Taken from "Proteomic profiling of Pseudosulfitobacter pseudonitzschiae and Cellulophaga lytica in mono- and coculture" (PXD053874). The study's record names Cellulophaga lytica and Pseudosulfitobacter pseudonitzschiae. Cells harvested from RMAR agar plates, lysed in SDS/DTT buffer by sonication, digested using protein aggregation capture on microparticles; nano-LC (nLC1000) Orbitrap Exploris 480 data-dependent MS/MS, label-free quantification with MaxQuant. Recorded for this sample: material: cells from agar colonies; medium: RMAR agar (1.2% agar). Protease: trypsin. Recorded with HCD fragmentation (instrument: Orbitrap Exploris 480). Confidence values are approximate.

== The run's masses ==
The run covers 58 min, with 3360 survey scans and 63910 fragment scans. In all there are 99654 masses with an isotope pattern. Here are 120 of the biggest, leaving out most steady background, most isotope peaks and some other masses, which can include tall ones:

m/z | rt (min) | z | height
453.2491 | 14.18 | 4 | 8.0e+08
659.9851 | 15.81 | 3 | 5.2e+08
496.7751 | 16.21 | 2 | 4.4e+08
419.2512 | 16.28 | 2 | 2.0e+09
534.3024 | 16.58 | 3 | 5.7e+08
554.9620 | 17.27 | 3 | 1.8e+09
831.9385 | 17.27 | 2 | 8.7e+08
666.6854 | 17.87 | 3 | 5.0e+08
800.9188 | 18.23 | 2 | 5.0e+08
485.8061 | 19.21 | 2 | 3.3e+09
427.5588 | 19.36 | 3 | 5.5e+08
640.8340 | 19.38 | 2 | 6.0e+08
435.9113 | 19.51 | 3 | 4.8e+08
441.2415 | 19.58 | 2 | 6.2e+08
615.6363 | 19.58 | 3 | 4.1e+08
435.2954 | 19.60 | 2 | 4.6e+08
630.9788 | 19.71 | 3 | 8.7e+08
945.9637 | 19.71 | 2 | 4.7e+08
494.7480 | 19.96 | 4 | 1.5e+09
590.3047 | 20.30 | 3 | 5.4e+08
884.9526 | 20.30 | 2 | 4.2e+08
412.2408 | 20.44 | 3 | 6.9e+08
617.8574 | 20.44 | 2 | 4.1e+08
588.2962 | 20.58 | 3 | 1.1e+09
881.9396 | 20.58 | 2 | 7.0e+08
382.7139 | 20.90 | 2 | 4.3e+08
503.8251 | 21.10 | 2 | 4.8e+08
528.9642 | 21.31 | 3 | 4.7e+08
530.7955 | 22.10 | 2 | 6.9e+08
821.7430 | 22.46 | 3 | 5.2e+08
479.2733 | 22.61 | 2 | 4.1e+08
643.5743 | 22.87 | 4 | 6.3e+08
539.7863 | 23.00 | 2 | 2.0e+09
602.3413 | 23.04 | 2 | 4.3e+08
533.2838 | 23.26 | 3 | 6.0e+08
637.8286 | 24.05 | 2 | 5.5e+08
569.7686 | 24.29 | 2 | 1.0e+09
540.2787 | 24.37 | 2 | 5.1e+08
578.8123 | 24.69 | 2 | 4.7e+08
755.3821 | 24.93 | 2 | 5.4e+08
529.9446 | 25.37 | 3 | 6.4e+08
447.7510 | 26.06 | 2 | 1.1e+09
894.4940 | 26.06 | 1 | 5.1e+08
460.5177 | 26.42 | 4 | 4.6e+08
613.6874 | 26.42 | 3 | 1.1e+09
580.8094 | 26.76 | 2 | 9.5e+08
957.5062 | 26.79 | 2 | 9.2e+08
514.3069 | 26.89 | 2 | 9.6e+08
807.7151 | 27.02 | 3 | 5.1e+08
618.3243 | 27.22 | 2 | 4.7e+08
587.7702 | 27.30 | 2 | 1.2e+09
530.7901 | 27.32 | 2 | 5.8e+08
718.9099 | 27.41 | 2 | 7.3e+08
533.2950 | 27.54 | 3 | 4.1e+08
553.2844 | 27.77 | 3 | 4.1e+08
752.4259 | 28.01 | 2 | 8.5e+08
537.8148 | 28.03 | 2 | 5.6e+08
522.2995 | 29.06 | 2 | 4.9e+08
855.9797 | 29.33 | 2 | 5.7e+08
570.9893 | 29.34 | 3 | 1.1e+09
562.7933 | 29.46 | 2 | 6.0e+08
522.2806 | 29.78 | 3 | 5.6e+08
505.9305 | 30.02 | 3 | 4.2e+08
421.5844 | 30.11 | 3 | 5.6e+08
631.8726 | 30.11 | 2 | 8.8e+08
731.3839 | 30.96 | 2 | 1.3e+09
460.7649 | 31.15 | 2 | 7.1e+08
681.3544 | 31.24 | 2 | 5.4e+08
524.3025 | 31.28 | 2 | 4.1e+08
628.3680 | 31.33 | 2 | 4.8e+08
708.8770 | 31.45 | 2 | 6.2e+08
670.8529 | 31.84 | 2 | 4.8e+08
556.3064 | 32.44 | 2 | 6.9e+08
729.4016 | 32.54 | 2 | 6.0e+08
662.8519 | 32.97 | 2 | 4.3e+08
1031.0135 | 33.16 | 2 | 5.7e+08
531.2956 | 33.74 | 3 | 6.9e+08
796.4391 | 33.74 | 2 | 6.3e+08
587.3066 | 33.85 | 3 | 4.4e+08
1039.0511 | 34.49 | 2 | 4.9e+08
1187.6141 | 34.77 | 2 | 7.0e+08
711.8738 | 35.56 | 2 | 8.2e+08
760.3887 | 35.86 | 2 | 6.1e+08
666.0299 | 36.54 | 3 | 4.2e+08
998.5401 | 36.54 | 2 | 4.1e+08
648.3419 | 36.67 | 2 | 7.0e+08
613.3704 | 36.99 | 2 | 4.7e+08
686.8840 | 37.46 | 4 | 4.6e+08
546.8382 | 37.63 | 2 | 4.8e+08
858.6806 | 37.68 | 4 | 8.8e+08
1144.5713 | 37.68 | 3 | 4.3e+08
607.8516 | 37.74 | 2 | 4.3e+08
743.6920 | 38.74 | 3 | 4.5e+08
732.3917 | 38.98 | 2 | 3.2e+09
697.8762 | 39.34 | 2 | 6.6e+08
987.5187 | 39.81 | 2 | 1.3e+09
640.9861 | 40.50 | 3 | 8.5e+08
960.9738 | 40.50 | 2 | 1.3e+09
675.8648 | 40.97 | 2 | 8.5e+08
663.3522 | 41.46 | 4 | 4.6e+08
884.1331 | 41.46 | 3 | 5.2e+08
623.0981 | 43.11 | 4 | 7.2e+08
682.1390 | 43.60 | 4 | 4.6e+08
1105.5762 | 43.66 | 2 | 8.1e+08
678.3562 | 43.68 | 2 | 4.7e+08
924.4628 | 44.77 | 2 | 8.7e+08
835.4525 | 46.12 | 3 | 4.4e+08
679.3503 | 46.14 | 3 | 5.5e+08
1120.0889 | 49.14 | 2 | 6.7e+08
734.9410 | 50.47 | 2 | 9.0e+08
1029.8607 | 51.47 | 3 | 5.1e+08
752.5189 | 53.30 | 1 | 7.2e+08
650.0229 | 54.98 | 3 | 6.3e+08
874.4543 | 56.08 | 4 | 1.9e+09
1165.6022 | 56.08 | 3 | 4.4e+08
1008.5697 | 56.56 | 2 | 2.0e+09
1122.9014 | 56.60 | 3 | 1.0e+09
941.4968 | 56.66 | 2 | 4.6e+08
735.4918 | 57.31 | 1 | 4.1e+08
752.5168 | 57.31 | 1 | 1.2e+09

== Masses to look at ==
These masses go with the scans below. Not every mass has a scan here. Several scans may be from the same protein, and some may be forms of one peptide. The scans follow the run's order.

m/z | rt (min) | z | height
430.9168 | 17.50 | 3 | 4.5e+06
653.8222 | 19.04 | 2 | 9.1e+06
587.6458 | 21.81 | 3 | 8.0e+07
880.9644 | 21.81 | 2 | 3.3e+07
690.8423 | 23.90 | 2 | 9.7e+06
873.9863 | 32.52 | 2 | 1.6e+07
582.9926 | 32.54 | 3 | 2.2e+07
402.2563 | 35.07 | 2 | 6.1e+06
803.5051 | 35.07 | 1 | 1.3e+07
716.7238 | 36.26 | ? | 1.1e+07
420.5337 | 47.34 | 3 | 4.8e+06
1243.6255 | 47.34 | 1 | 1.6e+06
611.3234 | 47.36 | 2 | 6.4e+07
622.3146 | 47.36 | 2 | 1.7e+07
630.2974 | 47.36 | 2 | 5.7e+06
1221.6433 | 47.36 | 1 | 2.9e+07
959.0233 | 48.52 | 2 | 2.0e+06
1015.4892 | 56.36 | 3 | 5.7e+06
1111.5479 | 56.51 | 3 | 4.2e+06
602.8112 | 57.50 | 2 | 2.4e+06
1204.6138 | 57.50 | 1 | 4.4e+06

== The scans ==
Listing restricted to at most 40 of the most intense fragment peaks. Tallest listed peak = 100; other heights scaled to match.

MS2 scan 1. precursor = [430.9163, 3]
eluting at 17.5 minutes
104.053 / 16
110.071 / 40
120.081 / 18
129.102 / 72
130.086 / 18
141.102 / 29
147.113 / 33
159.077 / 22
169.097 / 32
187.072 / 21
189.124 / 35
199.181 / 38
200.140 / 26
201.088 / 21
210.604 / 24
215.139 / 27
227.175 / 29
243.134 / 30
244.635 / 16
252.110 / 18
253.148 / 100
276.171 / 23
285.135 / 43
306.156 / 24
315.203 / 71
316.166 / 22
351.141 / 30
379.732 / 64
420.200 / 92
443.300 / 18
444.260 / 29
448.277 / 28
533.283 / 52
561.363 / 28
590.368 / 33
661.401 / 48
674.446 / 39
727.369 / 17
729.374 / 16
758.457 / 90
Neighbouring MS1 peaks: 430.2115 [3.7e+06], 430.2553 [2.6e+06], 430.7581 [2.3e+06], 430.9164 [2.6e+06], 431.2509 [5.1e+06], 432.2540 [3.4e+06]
Ion assignments:
- 147.113: y1
- 315.203: y3
- 443.300: y4
- 590.368: y5
- 661.401: y6
- 758.457: y7
- 379.732: y7 2+
- 169.097: b2
- 306.156: b3
- 420.200: b4
- 210.604: b4 2+
- 533.283: b5
- 129.102: y1-H2O
- 130.086: y1-NH3
- 200.140: y2-H2O
- 141.102: a2
- 252.110: int. HN
- 276.171: int. FK
- 316.166: int. PAF
- 444.260: int. PAFK
- 110.071: imm. H
- 120.081: imm. F
Peptide call: PAHNIPAFKPAK
Probability: 0.99
Source protein: Histone family protein DNA-binding protein (Celly_1028, F0RE95)

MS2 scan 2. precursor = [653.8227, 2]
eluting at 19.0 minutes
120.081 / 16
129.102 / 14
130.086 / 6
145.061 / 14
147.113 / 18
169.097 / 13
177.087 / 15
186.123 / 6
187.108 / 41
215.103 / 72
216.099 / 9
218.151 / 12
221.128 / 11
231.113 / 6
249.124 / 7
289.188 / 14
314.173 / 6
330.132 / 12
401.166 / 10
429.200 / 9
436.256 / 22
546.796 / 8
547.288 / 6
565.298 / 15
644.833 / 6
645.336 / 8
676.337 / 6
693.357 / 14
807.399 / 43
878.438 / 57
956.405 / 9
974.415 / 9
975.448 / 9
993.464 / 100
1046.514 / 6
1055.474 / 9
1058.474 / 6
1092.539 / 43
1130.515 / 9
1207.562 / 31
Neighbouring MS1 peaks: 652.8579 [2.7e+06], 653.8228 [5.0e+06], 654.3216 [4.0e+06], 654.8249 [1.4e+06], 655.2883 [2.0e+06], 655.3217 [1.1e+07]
Ion assignments:
- 147.113: y1
- 218.151: y2
- 289.188: y3
- 436.256: y4
- 565.298: y5
- 693.357: y6
- 807.399: y7
- 878.438: y8
- 993.464: y9
- 1092.539: y10
- 1207.562: y11
- 215.103: b2
- 314.173: b3
- 429.200: b4
- 129.102: y1-H2O
- 130.086: y1-NH3
- 547.288: y5-H2O
- 676.337: y6-NH3
- 975.448: y9-H2O
- 187.108: a2
- 330.132: int. DVD
- 401.166: int. DVDA
- 120.081: imm. F
Peptide call: VDVDANQEFAAK
Probability: 0.90
Source protein: Thioredoxin (Celly_0856, F0RD01)

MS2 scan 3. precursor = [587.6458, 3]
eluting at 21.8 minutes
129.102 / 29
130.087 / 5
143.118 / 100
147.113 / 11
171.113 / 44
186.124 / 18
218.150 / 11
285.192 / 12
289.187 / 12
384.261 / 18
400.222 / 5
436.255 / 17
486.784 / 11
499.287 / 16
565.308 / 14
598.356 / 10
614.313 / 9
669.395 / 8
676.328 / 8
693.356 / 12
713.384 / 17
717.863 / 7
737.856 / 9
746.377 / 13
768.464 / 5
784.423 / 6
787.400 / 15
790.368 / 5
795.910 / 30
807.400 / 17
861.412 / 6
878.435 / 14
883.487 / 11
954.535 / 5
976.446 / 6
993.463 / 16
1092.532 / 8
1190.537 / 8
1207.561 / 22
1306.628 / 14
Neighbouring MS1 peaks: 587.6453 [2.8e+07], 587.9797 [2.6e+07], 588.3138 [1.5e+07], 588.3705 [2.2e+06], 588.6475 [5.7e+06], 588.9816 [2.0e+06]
Against scan 2, the neutral mass is about 454.28 Da heavier. Shared peaks include that scan's y3, y4, y6, y7, y8, y9, y10 and y11. Moved by the same mass: that scan's b2 to 669.395 (b7 here), b3 to 768.464 (b8 here), b4 to 883.487 (b9 here).
Ion assignments:
- 147.113: y1
- 218.150: y2
- 289.187: y3
- 436.255: y4
- 693.356: y6
- 807.400: y7
- 878.435: y8
- 993.463: y9
- 1092.532: y10
- 1207.561: y11
- 1306.628: y12
- 717.863: y13 2+
- 746.377: y14 2+
- 795.910: y15 2+
- 171.113: b2
- 669.395: b7
- 768.464: b8
- 883.487: b9
- 129.102: y1-H2O
- 130.087: y1-NH3
- 676.328: y6-NH3
- 790.368: y7-NH3
- 861.412: y8-NH3
- 976.446: y9-NH3
- 1190.537: y11-NH3
- 737.856: y14-NH3 2+
- 787.400: y15-NH3 2+
- 143.118: a2
- 186.124: int. GK
- 285.192: int. VGK
- 384.261: int. VVGK
- 400.222: int. GKVD
Peptide call: AVVGKVDVDANQEFAAK
Probability: 0.99
Source protein: Thioredoxin (Celly_0856, F0RD01)

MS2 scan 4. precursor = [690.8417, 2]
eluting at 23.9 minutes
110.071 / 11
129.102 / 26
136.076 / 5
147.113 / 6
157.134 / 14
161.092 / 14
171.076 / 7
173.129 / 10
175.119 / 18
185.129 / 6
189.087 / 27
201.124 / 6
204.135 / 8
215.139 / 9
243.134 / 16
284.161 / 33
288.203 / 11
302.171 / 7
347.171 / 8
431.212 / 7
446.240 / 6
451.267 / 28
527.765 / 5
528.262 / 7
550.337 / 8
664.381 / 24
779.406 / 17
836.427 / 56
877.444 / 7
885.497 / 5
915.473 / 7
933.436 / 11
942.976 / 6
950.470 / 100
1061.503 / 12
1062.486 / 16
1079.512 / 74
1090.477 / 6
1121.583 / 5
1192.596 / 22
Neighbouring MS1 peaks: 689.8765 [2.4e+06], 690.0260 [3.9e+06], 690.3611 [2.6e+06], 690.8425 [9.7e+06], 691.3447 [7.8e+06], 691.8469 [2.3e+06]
Ion assignments:
- 175.119: y1
- 288.203: y2
- 451.267: y3
- 550.337: y4
- 664.381: y5
- 779.406: y6
- 836.427: y7
- 950.470: y8
- 1079.512: y9
- 1192.596: y10
- 189.087: b2
- 302.171: b3
- 431.212: b4
- 933.436: y8-NH3
- 1061.503: y9-H2O
- 1062.486: y9-NH3
- 171.076: b2-H2O
- 284.161: b3-H2O
- 161.092: a2
- 173.129: int. SL-CO
- 201.124: int. SL
- 215.139: int. LE-CO
- 243.134: int. LE
- 136.076: imm. Y
Peptide call: TSLENGDNVYLR
Probability: 0.99
Source protein: Histone family protein DNA-binding protein (Celly_1028, F0RE95)

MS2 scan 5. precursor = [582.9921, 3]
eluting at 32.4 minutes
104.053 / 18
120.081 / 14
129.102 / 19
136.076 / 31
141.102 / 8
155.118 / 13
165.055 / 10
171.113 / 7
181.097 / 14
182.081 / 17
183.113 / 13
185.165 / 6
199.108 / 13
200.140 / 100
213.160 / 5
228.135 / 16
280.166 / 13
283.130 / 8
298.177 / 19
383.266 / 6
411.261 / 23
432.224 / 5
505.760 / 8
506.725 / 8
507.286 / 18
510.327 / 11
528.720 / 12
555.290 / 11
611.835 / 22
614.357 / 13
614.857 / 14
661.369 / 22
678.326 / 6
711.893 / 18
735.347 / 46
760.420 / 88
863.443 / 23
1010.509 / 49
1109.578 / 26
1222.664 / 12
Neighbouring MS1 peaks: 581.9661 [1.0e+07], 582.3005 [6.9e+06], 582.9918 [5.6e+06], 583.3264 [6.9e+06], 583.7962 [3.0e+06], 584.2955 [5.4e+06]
Ion assignments:
- 678.326: y6
- 735.347: y7
- 863.443: y8
- 432.224: y8 2+
- 1010.509: y9
- 505.760: y9 2+
- 1109.578: y10
- 555.290: y10 2+
- 1222.664: y11
- 611.835: y11 2+
- 661.369: y12 2+
- 711.893: y13 2+
- 760.420: y14 2+
- 507.286: y14 3+
- 228.135: b2
- 200.140: a2
- 171.113: int. PT-CO
- 181.097: int. PT-H2O
- 185.165: int. VL-CO
- 199.108: int. PT
- 213.160: int. VL
- 280.166: int. PTV-H2O
- 298.177: int. PTV
- 411.261: int. IPTV
- 510.327: int. PTVLV
- 104.053: imm. M
- 120.081: imm. F
Peptide call: NIPTVLVFKGGEMVSR
Probability: 0.99
Source protein: Thioredoxin (Celly_0856, F0RD01)

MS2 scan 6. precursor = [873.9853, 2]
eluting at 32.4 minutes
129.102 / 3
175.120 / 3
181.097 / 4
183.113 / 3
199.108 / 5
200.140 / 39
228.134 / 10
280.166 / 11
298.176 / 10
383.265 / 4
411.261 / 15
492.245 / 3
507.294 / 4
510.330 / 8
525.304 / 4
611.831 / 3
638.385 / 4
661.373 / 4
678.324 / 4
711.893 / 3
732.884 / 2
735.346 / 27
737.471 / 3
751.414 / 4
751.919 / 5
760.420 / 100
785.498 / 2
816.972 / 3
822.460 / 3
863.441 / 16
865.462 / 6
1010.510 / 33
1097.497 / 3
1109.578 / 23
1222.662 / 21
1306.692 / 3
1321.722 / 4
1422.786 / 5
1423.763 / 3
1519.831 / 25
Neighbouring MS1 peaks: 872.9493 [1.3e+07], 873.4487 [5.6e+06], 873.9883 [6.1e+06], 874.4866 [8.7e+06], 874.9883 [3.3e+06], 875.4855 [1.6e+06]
Same neutral mass as scan 5, at another charge and at about the same time. The peaks in common include that scan's y8, y9, y10, y11, y11 2+, y12 2+, y13 2+ and y14 2+.
Ion assignments:
- 175.120: y1
- 678.324: y6
- 735.346: y7
- 863.441: y8
- 1010.510: y9
- 1109.578: y10
- 1222.662: y11
- 611.831: y11 2+
- 1321.722: y12
- 661.373: y12 2+
- 1422.786: y13
- 711.893: y13 2+
- 1519.831: y14
- 760.420: y14 2+
- 228.134: b2
- 525.304: b5
- 638.385: b6
- 751.414: y14-H2O 2+
- 507.294: b5-H2O
- 200.140: a2
- 865.462: p-NH3 2+
- 181.097: int. PT-H2O
- 199.108: int. PT
- 280.166: int. PTV-H2O
- 298.176: int. PTV
- 411.261: int. IPTV
- 510.330: int. PTVLV
- 751.919: y14-H2O 2+ isotope
Peptide call: NIPTVLVFKGGEMVSR
Probability: 0.99
Source protein: Thioredoxin (Celly_0856, F0RD01)

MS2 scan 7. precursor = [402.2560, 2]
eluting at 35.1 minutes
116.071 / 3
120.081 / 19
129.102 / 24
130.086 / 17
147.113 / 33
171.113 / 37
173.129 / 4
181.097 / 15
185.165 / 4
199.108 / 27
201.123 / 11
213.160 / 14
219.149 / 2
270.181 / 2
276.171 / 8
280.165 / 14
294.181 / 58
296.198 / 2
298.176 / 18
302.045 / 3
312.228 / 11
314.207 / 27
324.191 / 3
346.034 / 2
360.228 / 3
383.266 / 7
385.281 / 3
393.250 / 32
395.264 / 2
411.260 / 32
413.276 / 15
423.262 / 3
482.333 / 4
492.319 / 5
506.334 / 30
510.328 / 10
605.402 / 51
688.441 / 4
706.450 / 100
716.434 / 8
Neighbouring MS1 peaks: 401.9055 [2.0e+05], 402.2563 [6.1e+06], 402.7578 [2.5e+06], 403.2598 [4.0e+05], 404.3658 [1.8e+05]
Ion assignments:
- 147.113: y1
- 294.181: y2
- 393.250: y3
- 506.334: y4
- 605.402: y5
- 706.450: y6
- 199.108: b2
- 298.176: b3
- 411.260: b4
- 510.328: b5
- 129.102: y1-H2O
- 130.086: y1-NH3
- 276.171: y2-H2O
- 688.441: y6-H2O
- 181.097: b2-H2O
- 280.165: b3-H2O
- 492.319: b5-H2O
- 171.113: a2
- 270.181: a3
- 383.266: a4
- 482.333: a5
- 173.129: int. TV-CO
- 185.165: int. VL-CO
- 201.123: int. TV
- 213.160: int. VL
- 296.198: int. TVL-H2O
- 312.228: int. VLV
- 314.207: int. TVL
- 360.228: int. LVF
- 413.276: int. TVLV
- 120.081: imm. F
Peptide call: PTVLVFK
Probability: 0.99
Source protein: Thioredoxin (Celly_0856, F0RD01)

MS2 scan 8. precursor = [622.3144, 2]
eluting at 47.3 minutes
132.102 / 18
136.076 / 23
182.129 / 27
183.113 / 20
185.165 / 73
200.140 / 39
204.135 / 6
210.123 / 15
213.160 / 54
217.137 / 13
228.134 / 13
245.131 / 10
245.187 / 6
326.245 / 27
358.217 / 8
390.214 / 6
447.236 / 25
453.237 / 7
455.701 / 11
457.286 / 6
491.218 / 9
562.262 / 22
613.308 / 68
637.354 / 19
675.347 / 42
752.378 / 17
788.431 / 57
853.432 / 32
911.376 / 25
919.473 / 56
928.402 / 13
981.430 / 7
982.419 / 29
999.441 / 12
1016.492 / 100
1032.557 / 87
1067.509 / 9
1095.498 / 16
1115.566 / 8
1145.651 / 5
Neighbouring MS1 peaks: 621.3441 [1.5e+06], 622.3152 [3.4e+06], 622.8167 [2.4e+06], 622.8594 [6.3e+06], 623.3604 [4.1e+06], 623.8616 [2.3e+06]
Ion assignments:
- 132.102: y1
- 245.187: y2
- 453.237: y4
- 637.354: y6
- 752.378: y7
- 853.432: y8
- 1016.492: y9
- 1115.566: y10
- 228.134: b2
- 928.402: b8
- 999.441: b9
- 210.123: b2-H2O
- 911.376: b8-NH3
- 981.430: b9-H2O
- 982.419: b9-NH3
- 1095.498: b10-NH3
- 200.140: a2
- 613.308: p-H2O 2+
- 136.076: imm. Y
Peptide call: QVYTDAIDALL + a sodium ion in place of a proton (+21.982 Da) (site open)
Probability: 0.90
Source protein: Thioredoxin (Celly_0856, F0RD01)

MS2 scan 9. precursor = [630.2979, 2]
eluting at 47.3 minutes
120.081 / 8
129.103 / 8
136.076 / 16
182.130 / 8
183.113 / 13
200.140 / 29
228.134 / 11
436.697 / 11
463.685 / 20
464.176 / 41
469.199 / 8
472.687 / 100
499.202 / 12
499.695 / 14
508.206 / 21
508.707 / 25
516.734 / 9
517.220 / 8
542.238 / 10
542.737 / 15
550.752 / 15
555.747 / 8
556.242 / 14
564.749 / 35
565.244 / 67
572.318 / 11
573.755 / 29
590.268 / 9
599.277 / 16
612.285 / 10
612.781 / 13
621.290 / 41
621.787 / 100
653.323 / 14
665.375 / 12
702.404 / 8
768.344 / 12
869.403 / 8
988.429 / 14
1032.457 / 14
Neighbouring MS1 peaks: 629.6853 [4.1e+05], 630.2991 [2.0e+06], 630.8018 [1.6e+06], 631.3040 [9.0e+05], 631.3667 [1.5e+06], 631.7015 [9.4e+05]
Against scan 8, the neutral mass is about 15.97 Da heavier. Recurring here: scan 8's b2. Shifted by that mass: scan 8's y4 to 469.199, y6 to 653.323, y7 to 768.344, y8 to 869.403, y9 to 1032.457.
Ion assignments:
- 469.199: y4
- 653.323: y6
- 768.344: y7
- 869.403: y8
- 1032.457: y9
- 228.134: b2
- 200.140: a2
- 621.290: p-H2O 2+
- 621.787: p-NH3 2+
- 136.076: imm. Y
Peptide call: QVYTDAIDALL and a calcium ion in place of two protons (+37.947 Da), position not fixed by the fragments
Probability: 0.70
Source protein: Thioredoxin (Celly_0856, F0RD01), if the peptide is right

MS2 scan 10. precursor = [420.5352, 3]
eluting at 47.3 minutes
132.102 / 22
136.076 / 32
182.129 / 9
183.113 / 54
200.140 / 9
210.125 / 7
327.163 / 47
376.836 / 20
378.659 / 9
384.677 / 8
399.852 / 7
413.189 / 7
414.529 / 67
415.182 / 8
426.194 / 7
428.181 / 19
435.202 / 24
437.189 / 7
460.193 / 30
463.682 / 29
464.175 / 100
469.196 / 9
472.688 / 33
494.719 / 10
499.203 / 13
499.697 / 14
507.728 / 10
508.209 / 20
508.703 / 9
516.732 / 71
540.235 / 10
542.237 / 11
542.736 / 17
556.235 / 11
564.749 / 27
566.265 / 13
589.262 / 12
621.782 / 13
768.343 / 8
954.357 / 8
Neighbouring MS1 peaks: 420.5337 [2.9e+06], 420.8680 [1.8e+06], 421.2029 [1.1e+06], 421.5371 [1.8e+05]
Ion assignments:
- 132.102: y1
- 469.196: y4
- 768.343: y7
- 210.125: b2-H2O
- 589.262: b5-H2O
- 200.140: a2
- 414.529: p-H2O 3+
- 136.076: imm. Y
Peptide call: QVYTDAIDALL with a calcium ion in place of two protons (+37.947 Da); the site is not settled
Probability: 0.40
Source protein: Thioredoxin (Celly_0856, F0RD01), if the peptide is right

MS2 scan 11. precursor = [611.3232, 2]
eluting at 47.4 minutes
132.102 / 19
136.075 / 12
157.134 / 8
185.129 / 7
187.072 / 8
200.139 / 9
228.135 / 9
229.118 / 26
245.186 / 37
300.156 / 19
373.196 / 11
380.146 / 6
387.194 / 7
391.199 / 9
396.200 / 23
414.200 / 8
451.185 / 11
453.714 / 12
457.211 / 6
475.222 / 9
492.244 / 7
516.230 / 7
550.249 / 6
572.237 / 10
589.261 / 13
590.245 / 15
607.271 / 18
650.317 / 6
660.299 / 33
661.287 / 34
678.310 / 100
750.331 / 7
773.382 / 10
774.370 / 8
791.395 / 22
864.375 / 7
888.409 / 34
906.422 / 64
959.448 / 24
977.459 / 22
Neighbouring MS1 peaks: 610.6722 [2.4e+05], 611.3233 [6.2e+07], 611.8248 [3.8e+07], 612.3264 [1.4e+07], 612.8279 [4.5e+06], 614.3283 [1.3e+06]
Against scan 8, this peptide measures about 21.98 Da lighter. Shared peaks include scan 8's b2, y1 and y2. Shifted by that mass: scan 8's b8 to 906.422, b9 to 977.459.
Ion assignments:
- 132.102: y1
- 245.186: y2
- 228.135: b2
- 391.199: b3
- 492.244: b4
- 607.271: b5
- 678.310: b6
- 791.395: b7
- 906.422: b8
- 977.459: b9
- 475.222: b4-NH3
- 589.261: b5-H2O
- 590.245: b5-NH3
- 660.299: b6-H2O
- 661.287: b6-NH3
- 773.382: b7-H2O
- 774.370: b7-NH3
- 888.409: b8-H2O
- 959.448: b9-H2O
- 200.139: a2
- 650.317: a6
- 157.134: int. AI-CO
- 185.129: int. AI
- 187.072: int. DA
- 229.118: int. ID
- 300.156: int. DAI
- 380.146: int. YTD
- 451.185: int. YTDA
- 136.075: imm. Y
Peptide call: QVYTDAIDALL
Probability: 0.99
Source protein: Thioredoxin (Celly_0856, F0RD01)

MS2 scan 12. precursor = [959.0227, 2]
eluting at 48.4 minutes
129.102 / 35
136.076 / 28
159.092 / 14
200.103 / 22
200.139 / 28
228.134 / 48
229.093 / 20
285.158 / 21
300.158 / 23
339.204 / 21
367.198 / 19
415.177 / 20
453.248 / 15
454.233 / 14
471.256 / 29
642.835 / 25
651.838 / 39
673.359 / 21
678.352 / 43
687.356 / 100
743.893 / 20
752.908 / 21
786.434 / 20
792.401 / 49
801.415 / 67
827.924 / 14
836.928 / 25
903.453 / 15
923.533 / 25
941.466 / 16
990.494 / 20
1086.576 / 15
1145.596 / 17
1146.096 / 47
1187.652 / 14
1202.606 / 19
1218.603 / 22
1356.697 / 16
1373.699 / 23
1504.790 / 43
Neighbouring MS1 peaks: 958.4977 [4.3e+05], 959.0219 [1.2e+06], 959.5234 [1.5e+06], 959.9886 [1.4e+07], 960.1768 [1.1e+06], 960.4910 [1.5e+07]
Compared with scan 11, the neutral mass is about 695.40 Da heavier. The peaks in common include scan 11's b2. Shifted by that mass: that scan's b3 to 1086.576 (b10 here), b4 to 1187.652 (b11 here), b6 to 1373.699 (b13 here).
Ion assignments:
- 228.134: b2
- 285.158: b3
- 471.256: b5
- 923.533: b9
- 1086.576: b10
- 1187.652: b11
- 651.838: b12 2+
- 1373.699: b13
- 687.356: b13 2+
- 743.893: b14 2+
- 801.415: b15 2+
- 836.928: b16 2+
- 367.198: b4-NH3
- 453.248: b5-H2O
- 454.233: b5-NH3
- 642.835: b12-H2O 2+
- 1356.697: b13-NH3
- 678.352: b13-H2O 2+
- 792.401: b15-H2O 2+
- 827.924: b16-H2O 2+
- 200.139: a2
- 300.158: int. DAI
- 136.076: imm. Y
Peptide call: QVGVSPKQVYTDAIDALL
Probability: 0.99
Source protein: Thioredoxin (Celly_0856, F0RD01)

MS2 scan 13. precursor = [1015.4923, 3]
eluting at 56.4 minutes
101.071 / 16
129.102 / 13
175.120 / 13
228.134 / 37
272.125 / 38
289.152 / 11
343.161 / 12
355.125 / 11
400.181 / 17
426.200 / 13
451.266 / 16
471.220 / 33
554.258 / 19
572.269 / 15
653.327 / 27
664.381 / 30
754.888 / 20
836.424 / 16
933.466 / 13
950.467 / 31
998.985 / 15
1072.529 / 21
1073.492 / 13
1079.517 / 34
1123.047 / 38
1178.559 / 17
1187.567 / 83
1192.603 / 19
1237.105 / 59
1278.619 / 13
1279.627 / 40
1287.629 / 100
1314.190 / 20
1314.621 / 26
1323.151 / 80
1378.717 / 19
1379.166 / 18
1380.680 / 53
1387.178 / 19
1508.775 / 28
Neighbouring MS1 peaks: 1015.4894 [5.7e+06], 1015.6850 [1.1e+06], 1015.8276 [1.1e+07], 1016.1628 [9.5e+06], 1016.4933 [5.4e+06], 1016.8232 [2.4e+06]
Compared with scan 4, the neutral mass is about 1663.79 Da heavier. Shared peaks include that scan's y1, y3, y5, y7, y8, y9 and y10.
Ion assignments:
- 175.120: y1
- 451.266: y3
- 664.381: y5
- 836.424: y7
- 950.467: y8
- 1079.517: y9
- 1192.603: y10
- 1279.627: y11
- 1380.680: y12
- 1508.775: y13
- 754.888: y13 2+
- 933.466: y16 2+
- 998.985: y17 2+
- 1072.529: y18 2+
- 1123.047: y19 2+
- 1187.567: y20 2+
- 1237.105: y21 2+
- 1287.629: y22 2+
- 1323.151: y23 2+
- 1387.178: y24 2+
- 272.125: b3
- 400.181: b4
- 471.220: b5
- 572.269: b6
- 1178.559: y20-H2O 2+
- 1278.619: y22-H2O 2+
- 1314.621: y23-NH3 2+
- 554.258: b6-H2O
- 653.327: b7-H2O
- 228.134: int. VQ
- 343.161: int. DVQ
- 101.071: imm. Q
Peptide call: GDVQATVETFMEEVKTSLENGDNVYLR
Probability: 0.99
Source protein: Histone family protein DNA-binding protein (Celly_1028, F0RE95)

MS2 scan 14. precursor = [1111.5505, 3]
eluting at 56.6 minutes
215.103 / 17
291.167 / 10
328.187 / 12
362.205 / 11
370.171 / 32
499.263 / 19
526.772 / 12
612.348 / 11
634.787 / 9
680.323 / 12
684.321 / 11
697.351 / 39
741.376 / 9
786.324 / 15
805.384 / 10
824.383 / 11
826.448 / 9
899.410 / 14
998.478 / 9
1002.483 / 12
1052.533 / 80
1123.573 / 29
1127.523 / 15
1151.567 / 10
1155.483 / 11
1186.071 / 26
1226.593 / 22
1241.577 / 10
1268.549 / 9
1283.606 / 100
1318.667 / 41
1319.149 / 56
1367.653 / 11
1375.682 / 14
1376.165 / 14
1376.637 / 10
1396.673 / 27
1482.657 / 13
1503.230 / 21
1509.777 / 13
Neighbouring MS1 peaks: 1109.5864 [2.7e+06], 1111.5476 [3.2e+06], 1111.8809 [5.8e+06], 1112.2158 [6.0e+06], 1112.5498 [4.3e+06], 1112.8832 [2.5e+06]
Ion assignments: no ion series assigned
Peptide call: unidentified

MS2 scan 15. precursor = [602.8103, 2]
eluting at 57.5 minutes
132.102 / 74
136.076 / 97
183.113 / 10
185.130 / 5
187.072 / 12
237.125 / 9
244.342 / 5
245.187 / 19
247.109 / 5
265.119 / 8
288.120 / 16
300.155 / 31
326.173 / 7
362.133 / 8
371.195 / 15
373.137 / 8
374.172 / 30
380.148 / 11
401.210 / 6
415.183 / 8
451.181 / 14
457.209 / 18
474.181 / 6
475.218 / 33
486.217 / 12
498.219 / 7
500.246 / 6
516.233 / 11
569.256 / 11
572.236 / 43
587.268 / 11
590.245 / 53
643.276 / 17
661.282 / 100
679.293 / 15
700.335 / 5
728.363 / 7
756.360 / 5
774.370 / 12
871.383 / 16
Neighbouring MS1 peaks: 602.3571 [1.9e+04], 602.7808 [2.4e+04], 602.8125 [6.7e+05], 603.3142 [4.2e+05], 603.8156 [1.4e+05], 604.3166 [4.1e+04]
Relative to scan 11, this peptide measures about 17.03 Da lighter. Shared peaks include scan 11's y1 and y2. Shifted by that mass: scan 11's b3 to 374.172, b4 to 475.218, b5 to 590.245, b6 to 661.282, b7 to 774.370.
Ion assignments:
- 132.102: y1
- 245.187: y2
- 374.172: b3
- 475.218: b4
- 590.245: b5
- 661.282: b6
- 774.370: b7
- 457.209: b4-H2O
- 572.236: b5-H2O
- 643.276: b6-H2O
- 756.360: b7-H2O
- 871.383: b8-H2O
- 183.113: a2
- 185.130: int. AI
- 187.072: int. DA
- 237.125: int. YT-CO
- 247.109: int. YT-H2O
- 265.119: int. YT
- 288.120: int. TDA
- 300.155: int. DAI
- 362.133: int. YTD-H2O
- 371.195: int. AIDA
- 380.148: int. YTD
- 415.183: int. DAID
- 451.181: int. YTDA
- 136.076: imm. Y
Peptide call: (-17.03)-QVYTDAIDALL
Probability: 0.99
Source protein: Thioredoxin (Celly_0856, F0RD01)

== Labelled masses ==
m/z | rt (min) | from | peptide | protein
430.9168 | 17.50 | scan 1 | PAHNIPAFKPAK | Histone family protein DNA-binding protein (F0RE95)
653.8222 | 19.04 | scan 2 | VDVDANQEFAAK | Thioredoxin (F0RD01)
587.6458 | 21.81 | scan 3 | AVVGKVDVDANQEFAAK | Thioredoxin (F0RD01)
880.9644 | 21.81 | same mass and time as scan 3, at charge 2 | AVVGKVDVDANQEFAAK | Thioredoxin (F0RD01)
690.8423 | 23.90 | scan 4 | TSLENGDNVYLR | Histone family protein DNA-binding protein (F0RE95)
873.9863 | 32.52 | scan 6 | NIPTVLVFKGGEMVSR | Thioredoxin (F0RD01)
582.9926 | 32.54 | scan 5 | NIPTVLVFKGGEMVSR | Thioredoxin (F0RD01)
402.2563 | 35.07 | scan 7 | PTVLVFK | Thioredoxin (F0RD01)
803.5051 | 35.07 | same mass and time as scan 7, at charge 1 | PTVLVFK | Thioredoxin (F0RD01)
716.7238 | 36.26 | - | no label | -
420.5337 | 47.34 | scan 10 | QVYTDAIDALL with a calcium ion in place of two protons (+37.947 Da); the site is not settled (only a guess) | Thioredoxin (F0RD01), if the peptide is right
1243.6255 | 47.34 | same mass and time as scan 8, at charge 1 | QVYTDAIDALL + a sodium ion in place of a proton (+21.982 Da) (site open) | Thioredoxin (F0RD01)
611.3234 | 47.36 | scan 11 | QVYTDAIDALL | Thioredoxin (F0RD01)
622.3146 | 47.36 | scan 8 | QVYTDAIDALL plus a sodium ion in place of a proton (+21.982 Da), site not determined | Thioredoxin (F0RD01)
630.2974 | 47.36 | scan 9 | QVYTDAIDALL, carrying a calcium ion in place of two protons (+37.947 Da) at an undetermined site (uncertain) | Thioredoxin (F0RD01), if the peptide is right
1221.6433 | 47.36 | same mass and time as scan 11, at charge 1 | QVYTDAIDALL | Thioredoxin (F0RD01)
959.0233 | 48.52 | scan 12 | QVGVSPKQVYTDAIDALL | Thioredoxin (F0RD01)
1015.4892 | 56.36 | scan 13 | GDVQATVETFMEEVKTSLENGDNVYLR | Histone family protein DNA-binding protein (F0RE95)
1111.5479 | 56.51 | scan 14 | no label | -
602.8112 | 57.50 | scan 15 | (-17.03)-QVYTDAIDALL | Thioredoxin (F0RD01)
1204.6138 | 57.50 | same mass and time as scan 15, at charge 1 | (-17.03)-QVYTDAIDALL | Thioredoxin (F0RD01)

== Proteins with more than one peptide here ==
- Scans 1, 4 and 13: 3 peptides of Histone family protein DNA-binding protein (Celly_1028, F0RE95). These scans cover residues 19-45 and 72-83 of its 96 residues.
- Scans 2, 3, 5, 6, 7, 8, 11, 12 and 15: 6 peptides of Thioredoxin (Celly_0856, F0RD01). These scans cover residues 51-67 and 72-105 of its 105 residues. Scans 9 and 10 may belong here too.